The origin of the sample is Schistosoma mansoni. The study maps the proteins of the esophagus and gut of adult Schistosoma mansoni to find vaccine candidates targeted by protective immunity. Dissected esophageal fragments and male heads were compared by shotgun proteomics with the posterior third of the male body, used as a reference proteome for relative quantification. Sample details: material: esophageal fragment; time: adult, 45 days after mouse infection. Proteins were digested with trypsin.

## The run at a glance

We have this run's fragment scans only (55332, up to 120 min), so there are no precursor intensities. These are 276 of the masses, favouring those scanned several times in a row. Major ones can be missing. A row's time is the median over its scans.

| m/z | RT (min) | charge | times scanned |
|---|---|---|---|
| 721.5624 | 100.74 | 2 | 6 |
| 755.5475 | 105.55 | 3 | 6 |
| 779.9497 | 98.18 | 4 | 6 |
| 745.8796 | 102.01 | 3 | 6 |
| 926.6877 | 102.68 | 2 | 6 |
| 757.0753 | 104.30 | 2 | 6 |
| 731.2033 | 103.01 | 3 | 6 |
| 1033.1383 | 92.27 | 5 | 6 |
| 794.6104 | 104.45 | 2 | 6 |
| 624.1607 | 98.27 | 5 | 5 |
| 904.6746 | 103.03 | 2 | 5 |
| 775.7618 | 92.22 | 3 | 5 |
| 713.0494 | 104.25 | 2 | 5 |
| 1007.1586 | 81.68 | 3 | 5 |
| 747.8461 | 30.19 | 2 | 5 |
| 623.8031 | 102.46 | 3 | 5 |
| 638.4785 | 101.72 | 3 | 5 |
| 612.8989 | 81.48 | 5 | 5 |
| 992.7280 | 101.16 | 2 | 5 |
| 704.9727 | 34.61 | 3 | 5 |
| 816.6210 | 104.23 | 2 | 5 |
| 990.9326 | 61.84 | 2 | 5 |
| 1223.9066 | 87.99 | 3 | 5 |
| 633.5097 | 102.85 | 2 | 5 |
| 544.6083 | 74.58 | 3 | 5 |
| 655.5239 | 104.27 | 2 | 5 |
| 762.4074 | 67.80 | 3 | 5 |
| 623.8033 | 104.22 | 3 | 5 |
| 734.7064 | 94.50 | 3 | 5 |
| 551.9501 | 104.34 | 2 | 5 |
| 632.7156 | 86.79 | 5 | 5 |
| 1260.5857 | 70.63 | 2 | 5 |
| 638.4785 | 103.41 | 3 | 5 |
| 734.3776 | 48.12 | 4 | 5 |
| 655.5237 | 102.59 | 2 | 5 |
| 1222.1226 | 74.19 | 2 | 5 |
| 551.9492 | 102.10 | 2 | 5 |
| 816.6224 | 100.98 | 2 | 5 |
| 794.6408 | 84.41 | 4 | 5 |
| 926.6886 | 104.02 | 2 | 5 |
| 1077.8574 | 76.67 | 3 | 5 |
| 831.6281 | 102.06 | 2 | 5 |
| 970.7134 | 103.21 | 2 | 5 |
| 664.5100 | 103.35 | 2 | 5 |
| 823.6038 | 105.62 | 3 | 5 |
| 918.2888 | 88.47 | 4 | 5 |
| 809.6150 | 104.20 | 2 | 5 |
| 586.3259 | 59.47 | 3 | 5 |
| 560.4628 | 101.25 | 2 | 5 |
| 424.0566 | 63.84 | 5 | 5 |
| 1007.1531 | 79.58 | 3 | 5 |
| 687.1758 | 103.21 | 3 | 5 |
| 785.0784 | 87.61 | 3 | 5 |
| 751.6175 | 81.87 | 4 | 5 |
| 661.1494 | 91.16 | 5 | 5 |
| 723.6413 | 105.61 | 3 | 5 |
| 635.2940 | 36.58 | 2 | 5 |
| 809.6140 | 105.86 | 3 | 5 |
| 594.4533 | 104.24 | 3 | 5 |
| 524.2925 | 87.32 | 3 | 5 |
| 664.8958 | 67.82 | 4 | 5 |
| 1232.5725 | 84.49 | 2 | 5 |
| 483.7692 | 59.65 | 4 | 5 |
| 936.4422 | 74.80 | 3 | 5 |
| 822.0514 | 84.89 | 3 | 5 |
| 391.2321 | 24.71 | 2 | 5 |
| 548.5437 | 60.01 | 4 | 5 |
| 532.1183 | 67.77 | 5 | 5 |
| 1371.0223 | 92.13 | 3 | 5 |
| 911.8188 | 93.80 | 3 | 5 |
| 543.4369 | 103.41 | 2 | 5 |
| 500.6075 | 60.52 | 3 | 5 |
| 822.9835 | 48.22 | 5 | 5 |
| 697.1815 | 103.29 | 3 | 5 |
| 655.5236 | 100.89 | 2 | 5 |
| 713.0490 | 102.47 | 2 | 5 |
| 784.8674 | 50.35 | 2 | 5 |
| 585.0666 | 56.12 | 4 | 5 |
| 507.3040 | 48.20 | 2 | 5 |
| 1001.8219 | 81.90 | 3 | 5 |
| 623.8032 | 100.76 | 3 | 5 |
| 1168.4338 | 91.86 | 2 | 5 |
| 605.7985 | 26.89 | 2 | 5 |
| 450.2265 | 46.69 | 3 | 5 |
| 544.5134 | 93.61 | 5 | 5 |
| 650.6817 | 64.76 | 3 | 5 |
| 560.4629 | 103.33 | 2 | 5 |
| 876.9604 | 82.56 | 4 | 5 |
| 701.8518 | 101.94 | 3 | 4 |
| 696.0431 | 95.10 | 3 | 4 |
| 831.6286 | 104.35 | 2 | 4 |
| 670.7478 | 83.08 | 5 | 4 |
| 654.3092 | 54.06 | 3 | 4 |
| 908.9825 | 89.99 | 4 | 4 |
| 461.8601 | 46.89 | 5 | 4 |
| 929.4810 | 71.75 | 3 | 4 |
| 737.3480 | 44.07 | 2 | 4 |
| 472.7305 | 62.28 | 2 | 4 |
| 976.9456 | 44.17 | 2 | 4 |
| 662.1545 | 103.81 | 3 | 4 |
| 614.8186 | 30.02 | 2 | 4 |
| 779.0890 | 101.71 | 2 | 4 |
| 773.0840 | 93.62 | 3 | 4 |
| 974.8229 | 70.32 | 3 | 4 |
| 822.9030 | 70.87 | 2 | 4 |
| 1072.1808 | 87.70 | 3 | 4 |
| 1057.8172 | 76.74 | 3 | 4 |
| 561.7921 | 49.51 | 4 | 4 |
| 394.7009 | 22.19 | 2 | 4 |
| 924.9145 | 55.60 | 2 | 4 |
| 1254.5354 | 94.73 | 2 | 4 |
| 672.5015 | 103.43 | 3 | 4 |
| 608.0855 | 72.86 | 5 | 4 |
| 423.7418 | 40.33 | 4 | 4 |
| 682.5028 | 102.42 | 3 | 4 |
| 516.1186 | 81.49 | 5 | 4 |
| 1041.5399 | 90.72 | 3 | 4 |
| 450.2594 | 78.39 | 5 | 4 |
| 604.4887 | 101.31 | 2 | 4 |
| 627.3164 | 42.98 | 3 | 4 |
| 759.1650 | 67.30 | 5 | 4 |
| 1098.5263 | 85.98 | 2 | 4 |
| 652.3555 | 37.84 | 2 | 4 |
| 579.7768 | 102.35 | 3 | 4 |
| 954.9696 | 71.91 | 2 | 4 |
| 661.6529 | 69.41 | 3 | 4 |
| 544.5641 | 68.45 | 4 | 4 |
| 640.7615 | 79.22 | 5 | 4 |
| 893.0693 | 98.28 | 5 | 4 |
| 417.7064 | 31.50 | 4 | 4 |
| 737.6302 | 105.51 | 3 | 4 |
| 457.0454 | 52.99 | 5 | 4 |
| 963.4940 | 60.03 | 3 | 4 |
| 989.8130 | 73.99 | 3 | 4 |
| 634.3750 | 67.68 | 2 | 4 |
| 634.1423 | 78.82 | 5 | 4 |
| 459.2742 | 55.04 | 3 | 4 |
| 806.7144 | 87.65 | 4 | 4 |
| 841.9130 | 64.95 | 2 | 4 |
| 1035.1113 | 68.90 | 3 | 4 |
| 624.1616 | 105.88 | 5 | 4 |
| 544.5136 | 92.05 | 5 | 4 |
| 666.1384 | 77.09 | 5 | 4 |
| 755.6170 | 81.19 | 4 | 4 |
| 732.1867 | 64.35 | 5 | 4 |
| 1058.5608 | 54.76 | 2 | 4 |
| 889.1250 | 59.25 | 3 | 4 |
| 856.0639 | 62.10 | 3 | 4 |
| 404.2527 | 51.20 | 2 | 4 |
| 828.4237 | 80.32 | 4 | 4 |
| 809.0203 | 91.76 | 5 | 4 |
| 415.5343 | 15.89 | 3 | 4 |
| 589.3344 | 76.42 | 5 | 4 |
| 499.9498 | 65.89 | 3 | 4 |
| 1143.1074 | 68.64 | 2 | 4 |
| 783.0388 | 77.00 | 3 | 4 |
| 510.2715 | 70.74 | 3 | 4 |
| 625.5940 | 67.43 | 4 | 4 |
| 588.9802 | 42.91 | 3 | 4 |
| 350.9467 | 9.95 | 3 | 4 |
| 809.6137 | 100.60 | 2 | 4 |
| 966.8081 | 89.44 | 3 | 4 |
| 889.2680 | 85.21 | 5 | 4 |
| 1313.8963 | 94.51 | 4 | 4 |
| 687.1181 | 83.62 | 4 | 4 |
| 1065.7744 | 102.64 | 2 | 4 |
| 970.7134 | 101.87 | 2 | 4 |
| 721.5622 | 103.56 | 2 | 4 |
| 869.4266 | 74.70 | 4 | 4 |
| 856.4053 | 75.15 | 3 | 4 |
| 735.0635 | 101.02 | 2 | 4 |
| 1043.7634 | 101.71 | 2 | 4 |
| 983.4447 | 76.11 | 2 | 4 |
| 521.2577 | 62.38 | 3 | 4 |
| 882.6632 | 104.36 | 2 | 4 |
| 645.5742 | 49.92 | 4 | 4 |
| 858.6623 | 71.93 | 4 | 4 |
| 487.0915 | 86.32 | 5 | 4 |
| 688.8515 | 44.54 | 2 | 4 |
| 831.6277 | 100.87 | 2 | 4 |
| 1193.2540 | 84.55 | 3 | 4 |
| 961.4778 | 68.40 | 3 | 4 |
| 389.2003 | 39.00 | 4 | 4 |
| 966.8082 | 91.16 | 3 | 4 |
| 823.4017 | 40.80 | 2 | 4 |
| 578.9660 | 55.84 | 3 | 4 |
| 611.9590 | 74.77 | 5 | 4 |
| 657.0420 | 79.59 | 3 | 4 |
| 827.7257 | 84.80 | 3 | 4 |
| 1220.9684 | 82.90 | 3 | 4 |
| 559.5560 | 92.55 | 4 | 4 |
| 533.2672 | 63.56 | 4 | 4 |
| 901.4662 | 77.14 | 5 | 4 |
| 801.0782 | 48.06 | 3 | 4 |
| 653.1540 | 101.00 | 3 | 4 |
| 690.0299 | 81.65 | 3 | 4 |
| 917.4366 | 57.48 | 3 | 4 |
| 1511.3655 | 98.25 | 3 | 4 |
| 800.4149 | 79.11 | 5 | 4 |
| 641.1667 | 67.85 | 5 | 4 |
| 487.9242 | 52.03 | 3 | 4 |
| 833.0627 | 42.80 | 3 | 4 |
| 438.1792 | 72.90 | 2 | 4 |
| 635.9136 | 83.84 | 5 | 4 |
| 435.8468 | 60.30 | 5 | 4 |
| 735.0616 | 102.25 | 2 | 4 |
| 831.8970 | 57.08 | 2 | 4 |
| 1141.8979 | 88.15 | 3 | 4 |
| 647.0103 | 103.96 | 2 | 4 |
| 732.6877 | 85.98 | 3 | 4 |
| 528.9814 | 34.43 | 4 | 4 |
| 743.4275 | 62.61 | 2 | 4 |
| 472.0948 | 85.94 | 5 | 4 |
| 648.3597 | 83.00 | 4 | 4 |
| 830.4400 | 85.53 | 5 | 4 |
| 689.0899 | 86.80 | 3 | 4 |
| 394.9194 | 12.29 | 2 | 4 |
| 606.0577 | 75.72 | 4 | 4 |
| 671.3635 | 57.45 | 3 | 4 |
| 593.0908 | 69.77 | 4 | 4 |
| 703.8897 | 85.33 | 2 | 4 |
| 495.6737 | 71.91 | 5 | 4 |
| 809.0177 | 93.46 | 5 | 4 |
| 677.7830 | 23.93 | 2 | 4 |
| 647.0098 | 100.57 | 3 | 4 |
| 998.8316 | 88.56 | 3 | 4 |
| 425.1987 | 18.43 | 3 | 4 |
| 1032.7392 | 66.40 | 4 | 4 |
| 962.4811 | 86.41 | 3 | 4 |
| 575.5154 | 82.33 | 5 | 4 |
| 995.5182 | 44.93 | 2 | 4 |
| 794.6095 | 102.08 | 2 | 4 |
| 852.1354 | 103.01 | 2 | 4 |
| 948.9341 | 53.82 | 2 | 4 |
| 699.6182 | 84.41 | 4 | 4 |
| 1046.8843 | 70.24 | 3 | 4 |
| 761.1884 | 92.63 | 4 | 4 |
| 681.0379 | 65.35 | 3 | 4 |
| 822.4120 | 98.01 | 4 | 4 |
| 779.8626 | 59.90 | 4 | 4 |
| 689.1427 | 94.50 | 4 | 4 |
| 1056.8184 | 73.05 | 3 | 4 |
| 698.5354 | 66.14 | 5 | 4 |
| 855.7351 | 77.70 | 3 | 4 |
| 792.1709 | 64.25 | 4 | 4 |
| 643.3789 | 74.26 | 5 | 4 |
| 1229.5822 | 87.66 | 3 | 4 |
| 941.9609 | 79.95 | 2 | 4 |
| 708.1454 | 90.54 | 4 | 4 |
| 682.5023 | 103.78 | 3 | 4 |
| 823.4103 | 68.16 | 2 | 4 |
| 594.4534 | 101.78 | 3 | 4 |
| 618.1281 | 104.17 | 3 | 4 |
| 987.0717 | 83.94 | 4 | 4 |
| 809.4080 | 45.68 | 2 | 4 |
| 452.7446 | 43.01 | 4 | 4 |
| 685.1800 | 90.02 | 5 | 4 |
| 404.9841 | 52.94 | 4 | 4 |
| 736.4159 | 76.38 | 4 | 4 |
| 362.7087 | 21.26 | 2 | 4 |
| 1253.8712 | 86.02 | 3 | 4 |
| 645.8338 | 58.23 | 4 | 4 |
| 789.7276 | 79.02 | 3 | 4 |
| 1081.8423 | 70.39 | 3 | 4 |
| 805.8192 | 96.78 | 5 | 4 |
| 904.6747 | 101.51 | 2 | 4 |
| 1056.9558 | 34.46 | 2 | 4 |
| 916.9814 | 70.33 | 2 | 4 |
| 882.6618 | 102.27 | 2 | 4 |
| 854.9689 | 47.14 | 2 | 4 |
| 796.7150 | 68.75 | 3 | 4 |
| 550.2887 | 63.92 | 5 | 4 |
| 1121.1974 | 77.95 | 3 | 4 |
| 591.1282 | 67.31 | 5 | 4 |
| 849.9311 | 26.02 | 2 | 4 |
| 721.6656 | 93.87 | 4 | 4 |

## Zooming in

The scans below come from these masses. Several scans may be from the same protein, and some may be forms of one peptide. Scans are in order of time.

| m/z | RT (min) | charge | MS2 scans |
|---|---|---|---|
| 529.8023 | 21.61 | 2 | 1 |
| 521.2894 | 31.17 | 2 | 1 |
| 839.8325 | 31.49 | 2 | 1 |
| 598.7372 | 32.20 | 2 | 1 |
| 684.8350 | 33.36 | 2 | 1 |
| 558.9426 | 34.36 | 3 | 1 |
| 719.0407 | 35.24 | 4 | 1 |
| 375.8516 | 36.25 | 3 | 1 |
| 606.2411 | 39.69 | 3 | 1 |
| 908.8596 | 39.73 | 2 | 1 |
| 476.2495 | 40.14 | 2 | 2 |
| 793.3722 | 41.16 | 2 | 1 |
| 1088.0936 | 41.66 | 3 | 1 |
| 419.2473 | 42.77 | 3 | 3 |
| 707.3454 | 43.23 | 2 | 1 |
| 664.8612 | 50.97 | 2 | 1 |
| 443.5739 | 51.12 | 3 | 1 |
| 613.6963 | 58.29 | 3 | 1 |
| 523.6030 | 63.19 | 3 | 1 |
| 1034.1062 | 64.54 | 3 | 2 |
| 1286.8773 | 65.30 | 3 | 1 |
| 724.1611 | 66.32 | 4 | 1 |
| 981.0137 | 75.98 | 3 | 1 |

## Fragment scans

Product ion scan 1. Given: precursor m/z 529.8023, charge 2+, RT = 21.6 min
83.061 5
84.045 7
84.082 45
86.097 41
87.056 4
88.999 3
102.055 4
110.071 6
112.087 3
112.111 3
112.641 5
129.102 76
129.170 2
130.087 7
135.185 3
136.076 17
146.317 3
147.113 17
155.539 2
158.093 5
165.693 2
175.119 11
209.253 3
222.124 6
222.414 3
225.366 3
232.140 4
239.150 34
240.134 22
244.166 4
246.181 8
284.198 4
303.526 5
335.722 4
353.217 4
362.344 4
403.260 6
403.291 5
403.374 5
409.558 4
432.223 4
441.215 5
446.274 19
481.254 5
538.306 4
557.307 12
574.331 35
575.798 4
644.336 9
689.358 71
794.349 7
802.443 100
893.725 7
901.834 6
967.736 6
Top hit: QKIDQTIGR
Chance of being right: 99%
From: Basement membrane-specific heparan sulfate proteoglycan core protein (A0A5K4F322)
Peak labels:
y7	802.443
y6	689.358
imm. K-NH3	84.082
imm. L/I	86.097
y5	574.331
b2-H2O	239.150
b2-NH3	240.134
y4	446.274
y5-NH3	557.307
y1	175.119
imm. Q-NH3	84.045
y1-NH3	158.093
b3-NH3	353.217
y2	232.140
imm. R-NH3	112.087

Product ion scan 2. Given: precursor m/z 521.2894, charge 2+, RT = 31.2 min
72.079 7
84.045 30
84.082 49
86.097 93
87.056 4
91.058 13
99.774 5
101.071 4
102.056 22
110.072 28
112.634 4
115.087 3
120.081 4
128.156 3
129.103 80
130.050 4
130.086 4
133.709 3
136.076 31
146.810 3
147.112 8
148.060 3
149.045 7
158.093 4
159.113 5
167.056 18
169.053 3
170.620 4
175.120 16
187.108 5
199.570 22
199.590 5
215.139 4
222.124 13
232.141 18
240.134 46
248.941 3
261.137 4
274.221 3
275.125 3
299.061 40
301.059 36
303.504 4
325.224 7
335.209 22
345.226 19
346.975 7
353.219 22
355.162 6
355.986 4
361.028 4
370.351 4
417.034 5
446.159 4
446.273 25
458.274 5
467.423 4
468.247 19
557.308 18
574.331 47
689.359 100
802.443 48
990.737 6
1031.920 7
Compared with scan 1, this peptide measures about 17.03 Da lighter. Recurring here: scan 1's y1, y2, y4, y5, y6 and y7.
Top hit: (-17.03)-QKIDQTIGR
Chance of being right: 99%
From: Basement membrane-specific heparan sulfate proteoglycan core protein (A0A5K4F322)
Peak labels:
y6	689.359
imm. L/I	86.097
imm. K-NH3	84.082
y7	802.443
y5	574.331
b2	240.134
a1	84.045
y4	446.273
b3	353.219
b3-H2O	335.209
y3	345.226
b4	468.247
y5-NH3	557.308
y2	232.141
y1	175.120
b2-H2O	222.124
a3	325.224
internal TI	215.139
y1-NH3	158.093
imm. Q	101.071

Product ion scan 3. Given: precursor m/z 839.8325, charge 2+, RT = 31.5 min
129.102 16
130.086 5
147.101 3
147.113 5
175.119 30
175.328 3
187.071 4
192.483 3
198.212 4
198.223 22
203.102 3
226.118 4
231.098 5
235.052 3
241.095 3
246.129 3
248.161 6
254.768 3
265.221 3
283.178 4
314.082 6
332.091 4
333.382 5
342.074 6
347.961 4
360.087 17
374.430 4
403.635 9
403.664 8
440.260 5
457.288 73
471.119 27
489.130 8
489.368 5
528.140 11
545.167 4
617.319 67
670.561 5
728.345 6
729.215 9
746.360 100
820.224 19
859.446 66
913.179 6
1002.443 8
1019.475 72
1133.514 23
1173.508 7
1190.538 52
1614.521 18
Top hit: C(+39.99)DTEGNC(+57.02)IEC(+57.02)PGKR
Chance of being right: 70%
From: Basement membrane-specific heparan sulfate proteoglycan core protein (A0A5K4F322), if the peptide is right
Peak labels:
y6	746.360
y4	457.288
y8	1019.475
y5	617.319
y7	859.446
y10	1190.538
y1	175.119
b4-H2O	471.119
y9	1133.514
b7	820.224
b3	360.087
b5-H2O	528.140
b4	489.130
y8-NH3	1002.443
y10-NH3	1173.508
b3-H2O	342.074
y6-H2O	728.345
internal TE	231.098
y4-NH3	440.260
internal PGK	283.178
a3	332.091
internal EG	187.071
internal TE-CO	203.102

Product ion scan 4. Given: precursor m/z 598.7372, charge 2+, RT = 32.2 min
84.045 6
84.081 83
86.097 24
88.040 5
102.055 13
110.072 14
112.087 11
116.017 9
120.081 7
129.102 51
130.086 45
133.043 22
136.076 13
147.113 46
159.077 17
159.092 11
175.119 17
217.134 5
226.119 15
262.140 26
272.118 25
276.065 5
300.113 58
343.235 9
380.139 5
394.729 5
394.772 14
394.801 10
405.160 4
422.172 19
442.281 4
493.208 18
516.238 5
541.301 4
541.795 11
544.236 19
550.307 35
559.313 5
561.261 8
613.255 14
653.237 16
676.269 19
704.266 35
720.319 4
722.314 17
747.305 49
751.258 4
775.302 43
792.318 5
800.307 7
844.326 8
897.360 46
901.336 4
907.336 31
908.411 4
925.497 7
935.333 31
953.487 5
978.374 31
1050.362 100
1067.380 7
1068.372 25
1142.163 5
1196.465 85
Top hit: C(+39.99)RPFC(+57.02)AC(+57.02)DK
Chance of being right: 75%
From: Basement membrane-specific heparan sulfate proteoglycan core protein (A0A5K4F322), if the peptide is right
Peak labels:
b8	1050.362
prec	1196.465
imm. K-NH3	84.081
b2	300.113
y1-H2O	129.102
a6	747.305
y1	147.113
y7	897.360
y1-NH3	130.086
b6	775.302
b5	704.266
a7	907.336
b7	935.333
y2	262.140
a2	272.118
imm. C(cam)	133.043
y3	422.172
b4	544.236
a5	676.269
y4	493.208
y5	653.237
imm. R-NH3	112.087
a1	116.017
internal RPFC(+57.02)	561.261
y6	800.307
imm. F	120.081
b3-NH3	380.139
imm. D	88.040
a4	516.238
internal C(+57.02)D	276.065
internal PFC(+57.02)AC(+57.02)D	751.258
internal PFC(+57.02)	405.160

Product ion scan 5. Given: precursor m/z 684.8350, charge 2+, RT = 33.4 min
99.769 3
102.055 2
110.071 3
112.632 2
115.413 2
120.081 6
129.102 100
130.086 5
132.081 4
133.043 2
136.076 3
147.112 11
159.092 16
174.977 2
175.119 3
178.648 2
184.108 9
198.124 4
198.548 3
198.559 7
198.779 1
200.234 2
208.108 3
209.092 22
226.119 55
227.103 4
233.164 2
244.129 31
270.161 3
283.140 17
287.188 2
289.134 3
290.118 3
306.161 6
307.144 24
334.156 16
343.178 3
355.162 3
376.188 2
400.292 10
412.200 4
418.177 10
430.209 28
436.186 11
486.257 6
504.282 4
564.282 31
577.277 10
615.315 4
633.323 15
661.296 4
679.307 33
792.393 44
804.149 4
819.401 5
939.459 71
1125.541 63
Top hit: DKWFIDKEC(+57.02)K
Chance of being right: 99%
From: Basement membrane-specific heparan sulfate proteoglycan core protein (A0A5K4F322)
Peak labels:
y1-H2O	129.102
y7	939.459
y8	1125.541
b2-H2O	226.119
y6	792.393
y5	679.307
b2	244.129
y4	564.282
b3	430.209
y2	307.144
imm. W	159.092
internal WF	334.156
y3	436.186
y1	147.112
y3-H2O	418.177
b4	577.277
imm. F	120.081
internal IDKE	486.257
internal WF-CO	306.161
y1-NH3	130.086
b3-H2O	412.200
internal FIDK	504.282
y5-H2O	661.296
b2-NH3	227.103
y2-NH3	290.118
y2-H2O	289.134
internal FID	376.188
imm. C(cam)	133.043
imm. E	102.055

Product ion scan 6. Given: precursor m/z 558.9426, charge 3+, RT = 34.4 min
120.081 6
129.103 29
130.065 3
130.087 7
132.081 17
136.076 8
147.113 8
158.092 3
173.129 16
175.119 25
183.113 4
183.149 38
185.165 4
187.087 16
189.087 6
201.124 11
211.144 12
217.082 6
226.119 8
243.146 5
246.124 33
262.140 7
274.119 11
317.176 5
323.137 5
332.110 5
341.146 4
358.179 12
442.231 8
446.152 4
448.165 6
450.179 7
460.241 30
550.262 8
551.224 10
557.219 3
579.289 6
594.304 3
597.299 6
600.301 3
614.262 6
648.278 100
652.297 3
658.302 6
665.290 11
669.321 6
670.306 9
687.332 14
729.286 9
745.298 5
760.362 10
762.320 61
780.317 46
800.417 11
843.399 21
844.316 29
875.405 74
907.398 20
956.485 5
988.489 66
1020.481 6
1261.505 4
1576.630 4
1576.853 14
Top hit: ISEDNKLLNPTC(+57.02)DR
Chance of being right: 99%
From: Basement membrane-specific heparan sulfate proteoglycan core protein (A0A5K4F322)
Peak labels:
y5	648.278
y7	875.405
y8	988.489
y6	762.320
y1	175.119
a2	173.129
b6	687.332
b2	201.124
b7	800.417
y4	551.224
b6-NH3	670.306
y3	450.179
b6-H2O	669.321
y3-NH3^2	217.082
internal SED	332.110
y6-NH3	745.298
internal NK	243.146
b2-H2O	183.113
internal SEDN	446.152
y1-NH3	158.092

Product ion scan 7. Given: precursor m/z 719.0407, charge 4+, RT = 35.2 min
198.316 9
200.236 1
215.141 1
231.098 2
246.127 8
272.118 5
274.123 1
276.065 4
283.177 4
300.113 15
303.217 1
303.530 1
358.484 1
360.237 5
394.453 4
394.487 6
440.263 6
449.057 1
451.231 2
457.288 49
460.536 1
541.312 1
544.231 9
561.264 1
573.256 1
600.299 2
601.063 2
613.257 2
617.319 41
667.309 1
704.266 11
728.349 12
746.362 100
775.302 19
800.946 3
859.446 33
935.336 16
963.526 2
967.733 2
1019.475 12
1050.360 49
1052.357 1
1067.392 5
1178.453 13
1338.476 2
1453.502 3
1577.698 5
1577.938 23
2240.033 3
Top hit: C(+39.99)RPFC(+57.02)AC(+57.02)DKC(+57.02)DTEGNC(+57.02)IEC(+57.02)PGKR
Chance of being right: 75%
From: Basement membrane-specific heparan sulfate proteoglycan core protein (A0A5K4F322), if the peptide is right
Peak labels:
y6	746.362
b8	1050.360
y4	457.288
y5	617.319
y7	859.446
b6	775.302
b7	935.336
b2	300.113
b9	1178.453
y6-H2O	728.349
y8	1019.475
b5	704.266
b4	544.231
internal C(+57.02)I-CO	246.127
y4-NH3	440.263
a2	272.118
y3	360.237
internal PGK	283.177
internal C(+57.02)D	276.065
b11	1453.502
b10	1338.476
internal TE	231.098
y5-NH3	600.299
internal RPFC(+57.02)	561.264
y2	303.217
internal C(+57.02)I	274.123

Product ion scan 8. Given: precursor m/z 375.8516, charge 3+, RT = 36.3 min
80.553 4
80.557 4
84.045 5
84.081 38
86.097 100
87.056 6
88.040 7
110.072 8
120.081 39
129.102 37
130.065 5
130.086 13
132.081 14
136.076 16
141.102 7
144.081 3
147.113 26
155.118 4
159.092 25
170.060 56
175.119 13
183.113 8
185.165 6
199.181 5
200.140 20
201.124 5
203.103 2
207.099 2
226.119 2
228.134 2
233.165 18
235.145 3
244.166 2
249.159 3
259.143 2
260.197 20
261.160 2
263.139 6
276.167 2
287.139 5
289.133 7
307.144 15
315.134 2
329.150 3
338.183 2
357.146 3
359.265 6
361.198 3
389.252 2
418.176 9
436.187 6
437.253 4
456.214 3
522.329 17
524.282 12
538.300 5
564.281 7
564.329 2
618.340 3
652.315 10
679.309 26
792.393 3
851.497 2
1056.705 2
Compared with scan 5, this peptide measures about 243.12 Da lighter. The peaks in common include that scan's y1, y2, y3, y4, y5 and y6.
Top hit: WFIDKEC(+57.02)K
Chance of being right: 99%
From: Basement membrane-specific heparan sulfate proteoglycan core protein (A0A5K4F322)
Peak labels:
imm. L/I	86.097
imm. F	120.081
imm. K-NH3	84.081
y1-H2O	129.102
y5	679.309
y1	147.113
imm. W	159.092
y2	307.144
y1-NH3	130.086
y3-H2O	418.176
y2-H2O	289.133
imm. D	88.040
y4	564.281
y3	436.187
imm. E-H2O	84.045
y6	792.393

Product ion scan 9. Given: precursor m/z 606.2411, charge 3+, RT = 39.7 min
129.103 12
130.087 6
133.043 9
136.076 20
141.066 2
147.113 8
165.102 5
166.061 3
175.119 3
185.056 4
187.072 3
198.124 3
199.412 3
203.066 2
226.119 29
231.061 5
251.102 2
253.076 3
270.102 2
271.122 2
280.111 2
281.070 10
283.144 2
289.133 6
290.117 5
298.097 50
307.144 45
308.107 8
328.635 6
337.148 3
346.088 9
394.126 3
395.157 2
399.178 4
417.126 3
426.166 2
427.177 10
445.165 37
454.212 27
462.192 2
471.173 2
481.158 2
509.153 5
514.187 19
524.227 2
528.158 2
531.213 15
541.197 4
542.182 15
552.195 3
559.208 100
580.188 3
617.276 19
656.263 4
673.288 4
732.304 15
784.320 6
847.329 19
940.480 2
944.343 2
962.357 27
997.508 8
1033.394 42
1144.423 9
Top hit: C(+57.02)HFNPQADDDYFC(+57.02)K
Chance of being right: 99%
From: Basement membrane-specific heparan sulfate proteoglycan core protein (A0A5K4F322)
Peak labels:
b4	559.208
b2	298.097
y2	307.144
y8	1033.394
b3	445.165
internal PQ	226.119
y7	962.357
y3	454.212
imm. Y	136.076
y6	847.329
y4	617.276
y5	732.304
a4	531.213
b4-NH3	542.182
y1-H2O	129.103
a1	133.043
internal DDD	346.088
y9-NH3	1144.423
internal FC(+57.02)	308.107
y1	147.113
y2-H2O	289.133
b6	784.320
y1-NH3	130.087
b5^2	328.635
internal DD	231.061
internal DDDY	509.153
y2-NH3	290.117
b4-H2O	541.197
internal HFN	399.178
b5	656.263
internal ADDD	417.126
internal AD	187.072
internal DDY	394.126
internal PQ-CO	198.124
b4^2	280.111
internal DD-CO	203.066
a2	270.102
internal DYF	426.166
y7-H2O	944.343
internal YFC(+57.02)	471.173

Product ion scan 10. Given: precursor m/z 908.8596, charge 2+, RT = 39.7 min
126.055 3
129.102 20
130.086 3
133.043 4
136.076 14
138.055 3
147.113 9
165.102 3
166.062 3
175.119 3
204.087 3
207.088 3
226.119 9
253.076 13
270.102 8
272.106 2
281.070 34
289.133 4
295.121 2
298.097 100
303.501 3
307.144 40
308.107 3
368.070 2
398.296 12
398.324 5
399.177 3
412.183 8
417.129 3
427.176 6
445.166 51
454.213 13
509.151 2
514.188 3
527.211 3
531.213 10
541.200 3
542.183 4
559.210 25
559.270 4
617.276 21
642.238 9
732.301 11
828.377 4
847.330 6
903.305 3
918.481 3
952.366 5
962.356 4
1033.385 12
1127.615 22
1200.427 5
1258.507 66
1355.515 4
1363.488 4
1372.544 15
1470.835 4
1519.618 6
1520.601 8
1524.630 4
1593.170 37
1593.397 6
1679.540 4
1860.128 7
Same neutral mass as scan 9, at another charge and at about the same time. Recurring here: that scan's y1, y2, y3, y4, y5, y6, y7 and y8.
Top hit: C(+57.02)HFNPQADDDYFC(+57.02)K
Chance of being right: 99%
From: Basement membrane-specific heparan sulfate proteoglycan core protein (A0A5K4F322)
Peak labels:
b2	298.097
y10	1258.507
b3	445.166
y2	307.144
b4	559.210
y4	617.276
y1-H2O	129.102
y11	1372.544
imm. Y	136.076
y3	454.213
y8	1033.385
y5	732.301
a4	531.213
y1	147.113
internal PQADDD	642.238
internal PQ	226.119
a2	270.102
internal PQAD	412.183
y12	1519.618
y6	847.330
b8-H2O	952.366
b10	1200.427
b4-NH3	542.183
y7	962.356
a1	133.043
y11-NH3	1355.515
y2-H2O	289.133
b4-H2O	541.200
internal PQADD	527.211
internal FC(+57.02)	308.107
internal HFN	399.177
internal ADDD	417.129
y1-NH3	130.086
internal DDDY	509.151

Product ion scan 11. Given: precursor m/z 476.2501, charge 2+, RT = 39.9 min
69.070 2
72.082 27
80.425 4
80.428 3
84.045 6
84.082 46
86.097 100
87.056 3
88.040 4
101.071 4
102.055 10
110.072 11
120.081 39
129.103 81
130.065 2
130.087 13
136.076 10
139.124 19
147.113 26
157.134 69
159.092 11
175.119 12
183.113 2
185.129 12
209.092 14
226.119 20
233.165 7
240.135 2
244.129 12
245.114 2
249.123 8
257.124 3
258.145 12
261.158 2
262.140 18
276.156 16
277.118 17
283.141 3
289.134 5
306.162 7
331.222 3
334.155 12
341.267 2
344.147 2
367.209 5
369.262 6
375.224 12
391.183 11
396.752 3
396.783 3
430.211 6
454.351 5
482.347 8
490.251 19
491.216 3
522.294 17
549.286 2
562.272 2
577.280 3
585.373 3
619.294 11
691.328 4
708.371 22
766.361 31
Against scan 5, the neutral mass is about 417.17 Da lighter. Shared peaks include scan 5's b2, b3, b4 and y1. Moved by the same mass: that scan's y5 to 262.140 (y2 here), y6 to 375.224 (y3 here), y7 to 522.294 (y4 here), y8 to 708.371 (y5 here).
Top hit: DKWFIDK
Chance of being right: 99%
From: Basement membrane-specific heparan sulfate proteoglycan core protein (A0A5K4F322)
Peak labels:
imm. L/I	86.097
y1-H2O	129.103
imm. K-NH3	84.082
imm. F	120.081
y1	147.113
y5	708.371
b2-H2O	226.119
y2	262.140
y4	522.294
y1-NH3	130.087
b2	244.129
y3	375.224
imm. W	159.092
b3	430.211
a1	88.040
b4	577.280
y2-NH3	245.114
a4	549.286

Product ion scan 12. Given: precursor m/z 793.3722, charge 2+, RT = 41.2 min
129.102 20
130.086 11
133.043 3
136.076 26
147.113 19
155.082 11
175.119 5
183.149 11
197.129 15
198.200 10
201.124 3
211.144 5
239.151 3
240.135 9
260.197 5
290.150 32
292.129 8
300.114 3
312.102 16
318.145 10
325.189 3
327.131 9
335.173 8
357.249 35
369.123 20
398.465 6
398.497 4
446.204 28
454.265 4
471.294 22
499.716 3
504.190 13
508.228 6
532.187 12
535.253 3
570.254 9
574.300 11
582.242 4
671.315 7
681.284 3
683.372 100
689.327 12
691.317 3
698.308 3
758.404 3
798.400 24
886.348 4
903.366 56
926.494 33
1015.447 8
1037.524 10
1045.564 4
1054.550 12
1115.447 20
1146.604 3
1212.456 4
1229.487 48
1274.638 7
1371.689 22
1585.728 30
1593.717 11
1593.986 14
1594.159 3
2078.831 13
Top hit: C(+39.99)APGYQKDPDNPLK
Chance of being right: 75%
From: Basement membrane-specific heparan sulfate proteoglycan core protein (A0A5K4F322), if the peptide is right
Peak labels:
y6	683.372
b8	903.366
b11	1229.487
y3	357.249
y8	926.494
prec	1585.728
internal PGYQ	446.204
imm. Y	136.076
y7	798.400
y4	471.294
y12	1371.689
b4	369.123
y1-H2O	129.102
b10	1115.447
y1	147.113
b3	312.102
a5	504.190
internal PGYQKD	689.327
y9	1054.550
b5	532.187
internal PGYQK	574.300
y1-NH3	130.086
internal PL-CO	183.149
internal PG	155.082
internal PGY	318.145
y9-NH3	1037.524
internal PDN	327.131
internal YQ	292.129
y11	1274.638
internal PL	211.144
y2	260.197
b8-NH3	886.348
b11-NH3	1212.456
y4-NH3	454.265
internal YQKD	535.253
internal NPL	325.189

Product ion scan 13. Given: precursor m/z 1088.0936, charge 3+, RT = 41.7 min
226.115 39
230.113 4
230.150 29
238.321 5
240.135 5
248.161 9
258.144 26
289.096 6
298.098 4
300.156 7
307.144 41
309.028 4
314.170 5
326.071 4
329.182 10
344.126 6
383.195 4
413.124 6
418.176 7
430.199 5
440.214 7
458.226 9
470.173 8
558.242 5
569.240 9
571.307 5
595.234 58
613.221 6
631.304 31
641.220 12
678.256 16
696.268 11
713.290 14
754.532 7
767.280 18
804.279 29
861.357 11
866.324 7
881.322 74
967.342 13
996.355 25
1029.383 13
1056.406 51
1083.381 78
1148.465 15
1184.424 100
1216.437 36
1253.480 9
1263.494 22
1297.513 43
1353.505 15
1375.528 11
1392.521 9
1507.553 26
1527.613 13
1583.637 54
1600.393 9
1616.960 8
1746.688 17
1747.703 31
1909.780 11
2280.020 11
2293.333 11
Top hit: C(+57.02)DTKPQ(-17.03)PMDC(+57.02)HYYGTQLTSDNGDC(+57.02)QC(+57.02)K
Chance of being right: 65%
From: Basement membrane-specific heparan sulfate proteoglycan core protein (A0A5K4F322), if the peptide is right
Peak labels:
y10	1184.424
y9	1083.381
y7	881.322
y4	595.234
y14	1583.637
b9	1056.406
y11	1297.513
y2	307.144
b10	1216.437
y15+i	1747.703
internal TK	230.150
internal PMDC(+57.02)HY	804.279
y8	996.355
y6	767.280
y15	1746.688
b11	1353.505
b6	713.290
internal PMDC(+57.02)H	641.220
b6-NH3	696.268
y16	1909.780
y3-NH3	418.176
internal C(+57.02)Q	289.096
internal PMD	344.126
internal DC(+57.02)H	413.124
internal TQ	230.113
internal C(+57.02)H	298.098

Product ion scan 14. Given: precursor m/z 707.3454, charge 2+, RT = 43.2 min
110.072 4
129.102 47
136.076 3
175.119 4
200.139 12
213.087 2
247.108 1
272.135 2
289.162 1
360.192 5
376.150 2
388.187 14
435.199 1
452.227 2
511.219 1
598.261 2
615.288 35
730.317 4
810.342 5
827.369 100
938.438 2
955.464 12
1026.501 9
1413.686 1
Top hit: (-17.03)-QYLAKPDYYNR
Chance of being right: 99%
From: Basement membrane-specific heparan sulfate proteoglycan core protein (A0A5K4F322)
Peak labels:
y6	827.369
y4	615.288
b3	388.187
y7	955.464
internal AK	200.139
y8	1026.501
y6-NH3	810.342
a3	360.192
y1	175.119
y5	730.317
imm. Y	136.076
internal PDY	376.150
y4-NH3	598.261
y2-NH3	272.135
y3	452.227
internal PD	213.087
y7-NH3	938.438
a2	247.108
prec	1413.686
y3-NH3	435.199
y2	289.162

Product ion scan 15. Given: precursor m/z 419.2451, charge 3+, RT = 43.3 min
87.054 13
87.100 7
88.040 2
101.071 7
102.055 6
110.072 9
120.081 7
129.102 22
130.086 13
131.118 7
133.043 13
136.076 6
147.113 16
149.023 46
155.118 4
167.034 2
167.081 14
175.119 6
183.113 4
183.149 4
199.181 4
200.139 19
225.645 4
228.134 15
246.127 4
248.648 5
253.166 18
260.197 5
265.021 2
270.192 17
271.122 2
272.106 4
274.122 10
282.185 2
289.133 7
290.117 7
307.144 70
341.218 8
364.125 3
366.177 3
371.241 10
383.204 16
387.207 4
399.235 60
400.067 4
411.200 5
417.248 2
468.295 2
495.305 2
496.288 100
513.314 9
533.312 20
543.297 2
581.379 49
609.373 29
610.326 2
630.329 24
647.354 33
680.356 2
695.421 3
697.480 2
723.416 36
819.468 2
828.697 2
Top hit: LREPINLLC(+57.02)K
Chance of being right: 99%
From: Basement membrane-specific heparan sulfate proteoglycan core protein (A0A5K4F322)
Peak labels:
b4	496.288
y2	307.144
b3	399.235
a5	581.379
b6	723.416
y5	647.354
b5	609.373
y5-NH3	630.329
y1-H2O	129.102
y4	533.312
internal IN-CO	200.139
b2-NH3	253.166
b2	270.192
y1	147.113
internal REP	383.204
internal IN	228.134
y1-NH3	130.086
imm. N	87.054
imm. C(cam)	133.043
a3	371.241
internal LC(+57.02)	274.122
internal INL	341.218
y2-H2O	289.133
y2-NH3	290.117
imm. E	102.055
b4^2	248.648
internal LLC(+57.02)	387.207
internal LC(+57.02)-CO	246.127
a6	695.421
a4	468.295
b7-NH3	819.468

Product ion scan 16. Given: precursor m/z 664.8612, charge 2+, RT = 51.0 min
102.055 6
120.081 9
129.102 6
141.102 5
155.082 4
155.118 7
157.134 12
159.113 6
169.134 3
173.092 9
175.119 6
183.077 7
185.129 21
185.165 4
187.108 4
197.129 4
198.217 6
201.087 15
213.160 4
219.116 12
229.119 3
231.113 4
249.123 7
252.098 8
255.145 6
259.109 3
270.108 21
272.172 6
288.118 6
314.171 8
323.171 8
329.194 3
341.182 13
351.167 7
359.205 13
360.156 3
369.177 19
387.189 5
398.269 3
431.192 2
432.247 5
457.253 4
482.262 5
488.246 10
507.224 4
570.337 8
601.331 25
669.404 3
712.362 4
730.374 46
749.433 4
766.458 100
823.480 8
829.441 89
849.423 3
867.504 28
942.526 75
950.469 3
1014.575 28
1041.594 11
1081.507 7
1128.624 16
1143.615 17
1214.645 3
Top hit: EASVIVELESPR
Chance of being right: 90%
From: Basement membrane-specific heparan sulfate proteoglycan core protein (A0A5K4F322)
Peak labels:
y7	829.441
y8	942.526
y6	730.374
y5	601.331
b3-H2O	270.108
b4-H2O	369.177
y10	1128.624
b2	201.087
y3	359.205
y9	1041.594
y4	488.246
a2	173.092
b2-H2O	183.077
b3	288.118
y2-NH3	255.145
y1	175.119
a1	102.055
y2	272.172
internal SV-CO	159.113
b5-H2O	482.262
b4	387.189
internal VI-CO	185.165
y6-H2O	712.362
internal SV	187.108
internal VI	213.160
internal VE	229.119

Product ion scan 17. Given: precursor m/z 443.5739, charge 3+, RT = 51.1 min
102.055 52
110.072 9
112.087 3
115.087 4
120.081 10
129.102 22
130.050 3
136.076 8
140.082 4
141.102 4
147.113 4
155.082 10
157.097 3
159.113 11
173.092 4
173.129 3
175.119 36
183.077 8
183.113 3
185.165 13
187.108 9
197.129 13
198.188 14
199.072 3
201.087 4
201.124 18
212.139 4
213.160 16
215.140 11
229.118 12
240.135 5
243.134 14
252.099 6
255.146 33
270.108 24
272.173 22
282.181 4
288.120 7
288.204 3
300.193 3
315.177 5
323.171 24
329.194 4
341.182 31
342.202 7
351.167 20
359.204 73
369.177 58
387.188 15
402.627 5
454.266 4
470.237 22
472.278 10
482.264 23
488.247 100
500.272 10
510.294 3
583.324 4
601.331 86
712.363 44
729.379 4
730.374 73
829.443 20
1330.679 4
Same neutral mass as scan 16, in a different charge state and at about the same time. Shared peaks include that scan's b4, y1, y2, y3, y4, y5, y6 and y7.
Top hit: EASVIVELESPR
Chance of being right: 99%
From: Basement membrane-specific heparan sulfate proteoglycan core protein (A0A5K4F322)
Peak labels:
y4	488.247
y5	601.331
y6	730.374
y3	359.204
b4-H2O	369.177
a1	102.055
y6-H2O	712.363
y1	175.119
y2-NH3	255.146
b3-H2O	270.108
b5-H2O	482.264
y4-H2O	470.237
y2	272.173
y7	829.443
internal VE-CO	201.124
internal VI	213.160
b4	387.188
internal EL	243.134
internal VI-CO	185.165
internal VE	229.118
internal EL-CO	215.140
internal SV-CO	159.113
b5	500.272
a5	472.278
internal SV	187.108
b2-H2O	183.077
b3	288.120
internal IVE	342.202
a2	173.092
b2	201.087
y5-H2O	583.324
internal SVI-H2O	282.181
internal SVI	300.193
imm. R-NH3	112.087

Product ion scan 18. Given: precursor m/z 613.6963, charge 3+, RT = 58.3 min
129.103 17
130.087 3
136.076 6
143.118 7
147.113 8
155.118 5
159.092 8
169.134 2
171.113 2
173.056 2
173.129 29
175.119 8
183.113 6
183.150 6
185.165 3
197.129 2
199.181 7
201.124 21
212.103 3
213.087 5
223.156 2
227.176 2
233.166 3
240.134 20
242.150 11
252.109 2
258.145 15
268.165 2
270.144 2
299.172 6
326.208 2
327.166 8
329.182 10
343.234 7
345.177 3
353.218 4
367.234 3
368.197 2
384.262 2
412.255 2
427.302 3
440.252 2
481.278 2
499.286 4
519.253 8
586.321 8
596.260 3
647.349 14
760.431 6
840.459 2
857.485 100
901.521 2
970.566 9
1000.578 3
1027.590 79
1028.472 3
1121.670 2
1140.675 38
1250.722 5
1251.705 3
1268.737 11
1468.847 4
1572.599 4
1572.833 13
Top hit: LSGLSIQIGLPIKTNER
Chance of being right: 99%
From: Basement membrane-specific heparan sulfate proteoglycan core protein (A0A5K4F322)
Peak labels:
y7	857.485
y9	1027.590
y10	1140.675
a2	173.129
b2	201.124
b3-H2O	240.134
b3	258.145
y5	647.349
internal IQ	242.150
y11	1268.737
internal SIQ	329.182
y8	970.566
y4	519.253
y1	175.119
internal GL-CO	143.118
internal IKT	343.234
b2-H2O	183.113
y6	760.431
internal QIG	299.172
y11-H2O	1250.722
b4-H2O	353.218
y13	1468.847
y11-NH3	1251.705
internal SGLS	345.177
y7-NH3	840.459
b5-H2O	440.252
internal IQIG	412.255
internal GLP	268.165
internal GL	171.113

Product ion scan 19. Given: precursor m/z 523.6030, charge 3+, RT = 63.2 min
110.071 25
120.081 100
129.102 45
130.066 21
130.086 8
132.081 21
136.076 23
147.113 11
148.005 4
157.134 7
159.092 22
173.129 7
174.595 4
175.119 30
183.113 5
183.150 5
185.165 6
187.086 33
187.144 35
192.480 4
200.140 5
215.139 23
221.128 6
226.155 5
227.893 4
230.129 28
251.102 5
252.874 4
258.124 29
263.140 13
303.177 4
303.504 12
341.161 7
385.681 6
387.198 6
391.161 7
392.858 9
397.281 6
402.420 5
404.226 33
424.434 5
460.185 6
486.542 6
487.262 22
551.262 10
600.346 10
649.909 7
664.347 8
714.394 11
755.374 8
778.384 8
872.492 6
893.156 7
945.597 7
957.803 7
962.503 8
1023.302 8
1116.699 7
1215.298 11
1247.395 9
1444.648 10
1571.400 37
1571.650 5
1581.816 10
Top hit: AWTLATFNLM(+15.99)TQR
Chance of being right: 99%
From: Basement membrane-specific heparan sulfate proteoglycan core protein (A0A5K4F322)
Peak labels:
imm. F	120.081
y3	404.226
y1	175.119
b2	258.124
a2	230.129
y4-CH4SO	487.262
imm. W	159.092
y6-CH4SO	714.394
y4	551.262
y5-CH4SO	600.346
y6	778.384
y5	664.347
y8-CH4SO	962.503
b3-H2O	341.161
y3-NH3	387.198
y2	303.177

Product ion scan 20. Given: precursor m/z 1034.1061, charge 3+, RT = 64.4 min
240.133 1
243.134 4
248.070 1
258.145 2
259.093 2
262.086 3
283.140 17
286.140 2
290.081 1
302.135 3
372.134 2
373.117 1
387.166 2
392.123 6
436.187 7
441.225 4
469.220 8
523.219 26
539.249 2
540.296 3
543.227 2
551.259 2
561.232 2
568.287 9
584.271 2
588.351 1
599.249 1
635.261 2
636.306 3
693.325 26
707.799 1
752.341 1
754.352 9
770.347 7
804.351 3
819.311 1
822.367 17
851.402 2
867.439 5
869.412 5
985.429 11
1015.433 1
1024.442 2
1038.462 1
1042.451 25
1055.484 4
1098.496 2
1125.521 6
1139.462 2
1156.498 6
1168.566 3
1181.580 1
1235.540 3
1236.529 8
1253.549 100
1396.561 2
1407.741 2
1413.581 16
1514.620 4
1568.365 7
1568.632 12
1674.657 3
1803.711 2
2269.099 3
Top hit: SDVPGQWVGEIEEC(+57.02)TC(+57.02)PNGYEGLSC(+57.02)EK
Chance of being right: 99%
From: Basement membrane-specific heparan sulfate proteoglycan core protein (A0A5K4F322)
Peak labels:
y11	1253.549
y6	693.325
y4	523.219
y9	1042.451
internal PGQ	283.140
y7	822.367
y12	1413.581
y8	985.429
internal PGQWV	568.287
y11-NH3	1236.529
internal PGQW	469.220
y3	436.187
b7	770.347
y10	1156.498
b8	869.412
b10	1055.484
y13	1514.620
internal EI	243.134
b11	1168.566
internal C(+57.02)T	262.086
y14	1674.657
y5	636.306
y11-H2O	1235.540
y7-H2O	804.351
b3	302.135
y12-NH3	1396.561
internal PNGYE	561.232
internal C(+57.02)PN	372.134
b8-H2O	851.402
y2-H2O	258.145
y15	1803.711
internal VGE	286.140
internal EE	259.093
y10-NH3	1139.462
b6	584.271
y9-H2O	1024.442
internal SC(+57.02)	248.070
b7-H2O	752.341
internal EC(+57.02)	290.081
b10-NH3	1038.462

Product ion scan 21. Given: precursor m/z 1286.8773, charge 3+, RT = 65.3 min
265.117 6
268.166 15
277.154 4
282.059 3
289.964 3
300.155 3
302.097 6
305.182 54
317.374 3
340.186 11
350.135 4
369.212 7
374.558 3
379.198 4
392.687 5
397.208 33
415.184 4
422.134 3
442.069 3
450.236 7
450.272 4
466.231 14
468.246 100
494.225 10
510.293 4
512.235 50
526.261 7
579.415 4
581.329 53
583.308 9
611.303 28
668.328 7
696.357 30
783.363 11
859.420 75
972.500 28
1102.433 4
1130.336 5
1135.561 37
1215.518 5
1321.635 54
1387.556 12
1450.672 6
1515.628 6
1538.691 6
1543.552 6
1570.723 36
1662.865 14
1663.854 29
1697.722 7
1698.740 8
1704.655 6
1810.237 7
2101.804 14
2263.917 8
Top hit: LEPLGEDVGC(+57.02)GGC(+57.02)LGDKC(+57.02)DEC(+57.02)SEGEYIYDIYTGK
Chance of being right: 90%
From: Basement membrane-specific heparan sulfate proteoglycan core protein (A0A5K4F322)
Peak labels:
y4	468.246
y7	859.420
y3	305.182
y11	1321.635
y5	581.329
internal PLGED	512.235
y9	1135.561
internal EPLG	397.208
y6	696.357
internal PLGEDV	611.303
y8	972.500
internal PLG	268.166
b3	340.186
y14	1697.722
y4-H2O	450.236
y12	1450.672
internal GED	302.097
internal YT	265.117
internal GEY	350.135
internal YI	277.154
internal LGED	415.184
b5	510.293
internal LGE	300.155

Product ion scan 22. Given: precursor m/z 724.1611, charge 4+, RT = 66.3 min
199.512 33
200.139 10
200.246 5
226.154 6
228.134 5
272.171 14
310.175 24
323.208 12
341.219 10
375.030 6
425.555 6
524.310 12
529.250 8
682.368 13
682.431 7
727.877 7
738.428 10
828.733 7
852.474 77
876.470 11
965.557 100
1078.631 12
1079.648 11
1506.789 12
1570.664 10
Top hit: GIIHFGINLIPPKPTTLTQNDVTIYK
Chance of being right: 60%
From: Basement membrane-specific heparan sulfate proteoglycan core protein (A0A5K4F322), if the peptide is right
Peak labels:
b9	965.557
b8	852.474
y2	310.175
internal PPK	323.208
y4	524.310
b10	1078.631
internal INL	341.219
internal IN-CO	200.139
b7	738.428
internal PK	226.154
internal IN	228.134

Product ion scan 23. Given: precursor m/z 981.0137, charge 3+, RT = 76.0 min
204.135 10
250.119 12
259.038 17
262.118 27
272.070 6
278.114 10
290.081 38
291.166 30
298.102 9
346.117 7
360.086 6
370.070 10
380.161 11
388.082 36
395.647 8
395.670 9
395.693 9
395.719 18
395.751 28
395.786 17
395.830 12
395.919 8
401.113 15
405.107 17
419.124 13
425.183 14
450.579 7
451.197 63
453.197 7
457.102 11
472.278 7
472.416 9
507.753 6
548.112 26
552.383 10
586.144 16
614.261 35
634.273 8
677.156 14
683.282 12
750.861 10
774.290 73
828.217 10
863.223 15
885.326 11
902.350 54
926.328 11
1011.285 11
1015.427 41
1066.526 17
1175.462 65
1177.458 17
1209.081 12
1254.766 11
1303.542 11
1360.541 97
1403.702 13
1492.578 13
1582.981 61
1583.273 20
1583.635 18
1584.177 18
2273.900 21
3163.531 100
Top hit: C(+39.99)DEC(+57.02)EEGYFNYMGQC(+57.02)LQC(+57.02)YC(+57.02)SGK
Chance of being right: 75%
From: Basement membrane-specific heparan sulfate proteoglycan core protein (A0A5K4F322), if the peptide is right
Peak labels:
y11	1360.541
y6	774.290
y9	1175.462
y4	451.197
y7	902.350
y8	1015.427
internal EC(+57.02)	290.081
b3	388.082
y5	614.261
y3	291.166
internal FN	262.118
b4	548.112
internal DEC(+57.02)	405.107
b2	259.038
b7	863.223
internal EC(+57.02)E-H2O	401.113
internal YFN	425.183
b5	677.156
internal EC(+57.02)E	419.124
internal NY-CO	250.119
y7-NH3	885.326
internal NY	278.114
b3-H2O	370.070
y2	204.135
internal GQC(+57.02)	346.117
internal EC(+57.02)-H2O	272.070
a3	360.086

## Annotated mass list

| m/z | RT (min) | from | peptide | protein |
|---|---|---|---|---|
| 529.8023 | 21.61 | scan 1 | QKIDQTIGR | Basement membrane-specific heparan sulfate proteoglycan core protein (A0A5K4F322) |
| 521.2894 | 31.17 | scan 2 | (-17.03)-QKIDQTIGR | Basement membrane-specific heparan sulfate proteoglycan core protein (A0A5K4F322) |
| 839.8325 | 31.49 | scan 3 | C(+39.99)DTEGNC(+57.02)IEC(+57.02)PGKR (uncertain) | Basement membrane-specific heparan sulfate proteoglycan core protein (A0A5K4F322), if the peptide is right |
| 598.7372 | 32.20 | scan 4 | C(+39.99)RPFC(+57.02)AC(+57.02)DK (uncertain) | Basement membrane-specific heparan sulfate proteoglycan core protein (A0A5K4F322), if the peptide is right |
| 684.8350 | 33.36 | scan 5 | DKWFIDKEC(+57.02)K | Basement membrane-specific heparan sulfate proteoglycan core protein (A0A5K4F322) |
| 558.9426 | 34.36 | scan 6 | ISEDNKLLNPTC(+57.02)DR | Basement membrane-specific heparan sulfate proteoglycan core protein (A0A5K4F322) |
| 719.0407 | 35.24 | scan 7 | C(+39.99)RPFC(+57.02)AC(+57.02)DKC(+57.02)DTEGNC(+57.02)IEC(+57.02)PGKR (uncertain) | Basement membrane-specific heparan sulfate proteoglycan core protein (A0A5K4F322), if the peptide is right |
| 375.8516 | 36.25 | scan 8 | WFIDKEC(+57.02)K | Basement membrane-specific heparan sulfate proteoglycan core protein (A0A5K4F322) |
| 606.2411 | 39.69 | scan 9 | C(+57.02)HFNPQADDDYFC(+57.02)K | Basement membrane-specific heparan sulfate proteoglycan core protein (A0A5K4F322) |
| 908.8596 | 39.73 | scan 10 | C(+57.02)HFNPQADDDYFC(+57.02)K | Basement membrane-specific heparan sulfate proteoglycan core protein (A0A5K4F322) |
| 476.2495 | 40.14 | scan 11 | DKWFIDK | Basement membrane-specific heparan sulfate proteoglycan core protein (A0A5K4F322) |
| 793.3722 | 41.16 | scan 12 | C(+39.99)APGYQKDPDNPLK (uncertain) | Basement membrane-specific heparan sulfate proteoglycan core protein (A0A5K4F322), if the peptide is right |
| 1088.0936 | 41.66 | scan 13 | C(+57.02)DTKPQ(-17.03)PMDC(+57.02)HYYGTQLTSDNGDC(+57.02)QC(+57.02)K (uncertain) | Basement membrane-specific heparan sulfate proteoglycan core protein (A0A5K4F322), if the peptide is right |
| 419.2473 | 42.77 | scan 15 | LREPINLLC(+57.02)K | Basement membrane-specific heparan sulfate proteoglycan core protein (A0A5K4F322) |
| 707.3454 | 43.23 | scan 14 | (-17.03)-QYLAKPDYYNR | Basement membrane-specific heparan sulfate proteoglycan core protein (A0A5K4F322) |
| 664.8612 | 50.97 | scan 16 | EASVIVELESPR | Basement membrane-specific heparan sulfate proteoglycan core protein (A0A5K4F322) |
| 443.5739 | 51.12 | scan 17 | EASVIVELESPR | Basement membrane-specific heparan sulfate proteoglycan core protein (A0A5K4F322) |
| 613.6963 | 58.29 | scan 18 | LSGLSIQIGLPIKTNER | Basement membrane-specific heparan sulfate proteoglycan core protein (A0A5K4F322) |
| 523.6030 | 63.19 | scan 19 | AWTLATFNLM(+15.99)TQR | Basement membrane-specific heparan sulfate proteoglycan core protein (A0A5K4F322) |
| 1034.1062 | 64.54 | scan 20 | SDVPGQWVGEIEEC(+57.02)TC(+57.02)PNGYEGLSC(+57.02)EK | Basement membrane-specific heparan sulfate proteoglycan core protein (A0A5K4F322) |
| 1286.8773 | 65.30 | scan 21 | LEPLGEDVGC(+57.02)GGC(+57.02)LGDKC(+57.02)DEC(+57.02)SEGEYIYDIYTGK | Basement membrane-specific heparan sulfate proteoglycan core protein (A0A5K4F322) |
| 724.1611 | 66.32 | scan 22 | GIIHFGINLIPPKPTTLTQNDVTIYK (uncertain) | Basement membrane-specific heparan sulfate proteoglycan core protein (A0A5K4F322), if the peptide is right |
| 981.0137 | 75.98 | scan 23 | C(+39.99)DEC(+57.02)EEGYFNYMGQC(+57.02)LQC(+57.02)YC(+57.02)SGK (uncertain) | Basement membrane-specific heparan sulfate proteoglycan core protein (A0A5K4F322), if the peptide is right |

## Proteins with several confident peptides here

- Scans 1, 2, 5, 6, 8, 9, 10, 11, 14, 15, 16, 17, 18, 19, 20 and 21: 13 peptides of Basement membrane-specific heparan sulfate proteoglycan core protein (A0A5K4F322). These scans cover residues 1103-1121, 1160-1186, 1264-1277, 1280-1293, 1468-1479, 1483-1495, 1556-1572, 1620-1653, 1675-1684 and 1713-1723 of its 6807 residues. Scans 3, 4, 7, 12, 13, 22 and 23 may belong here too.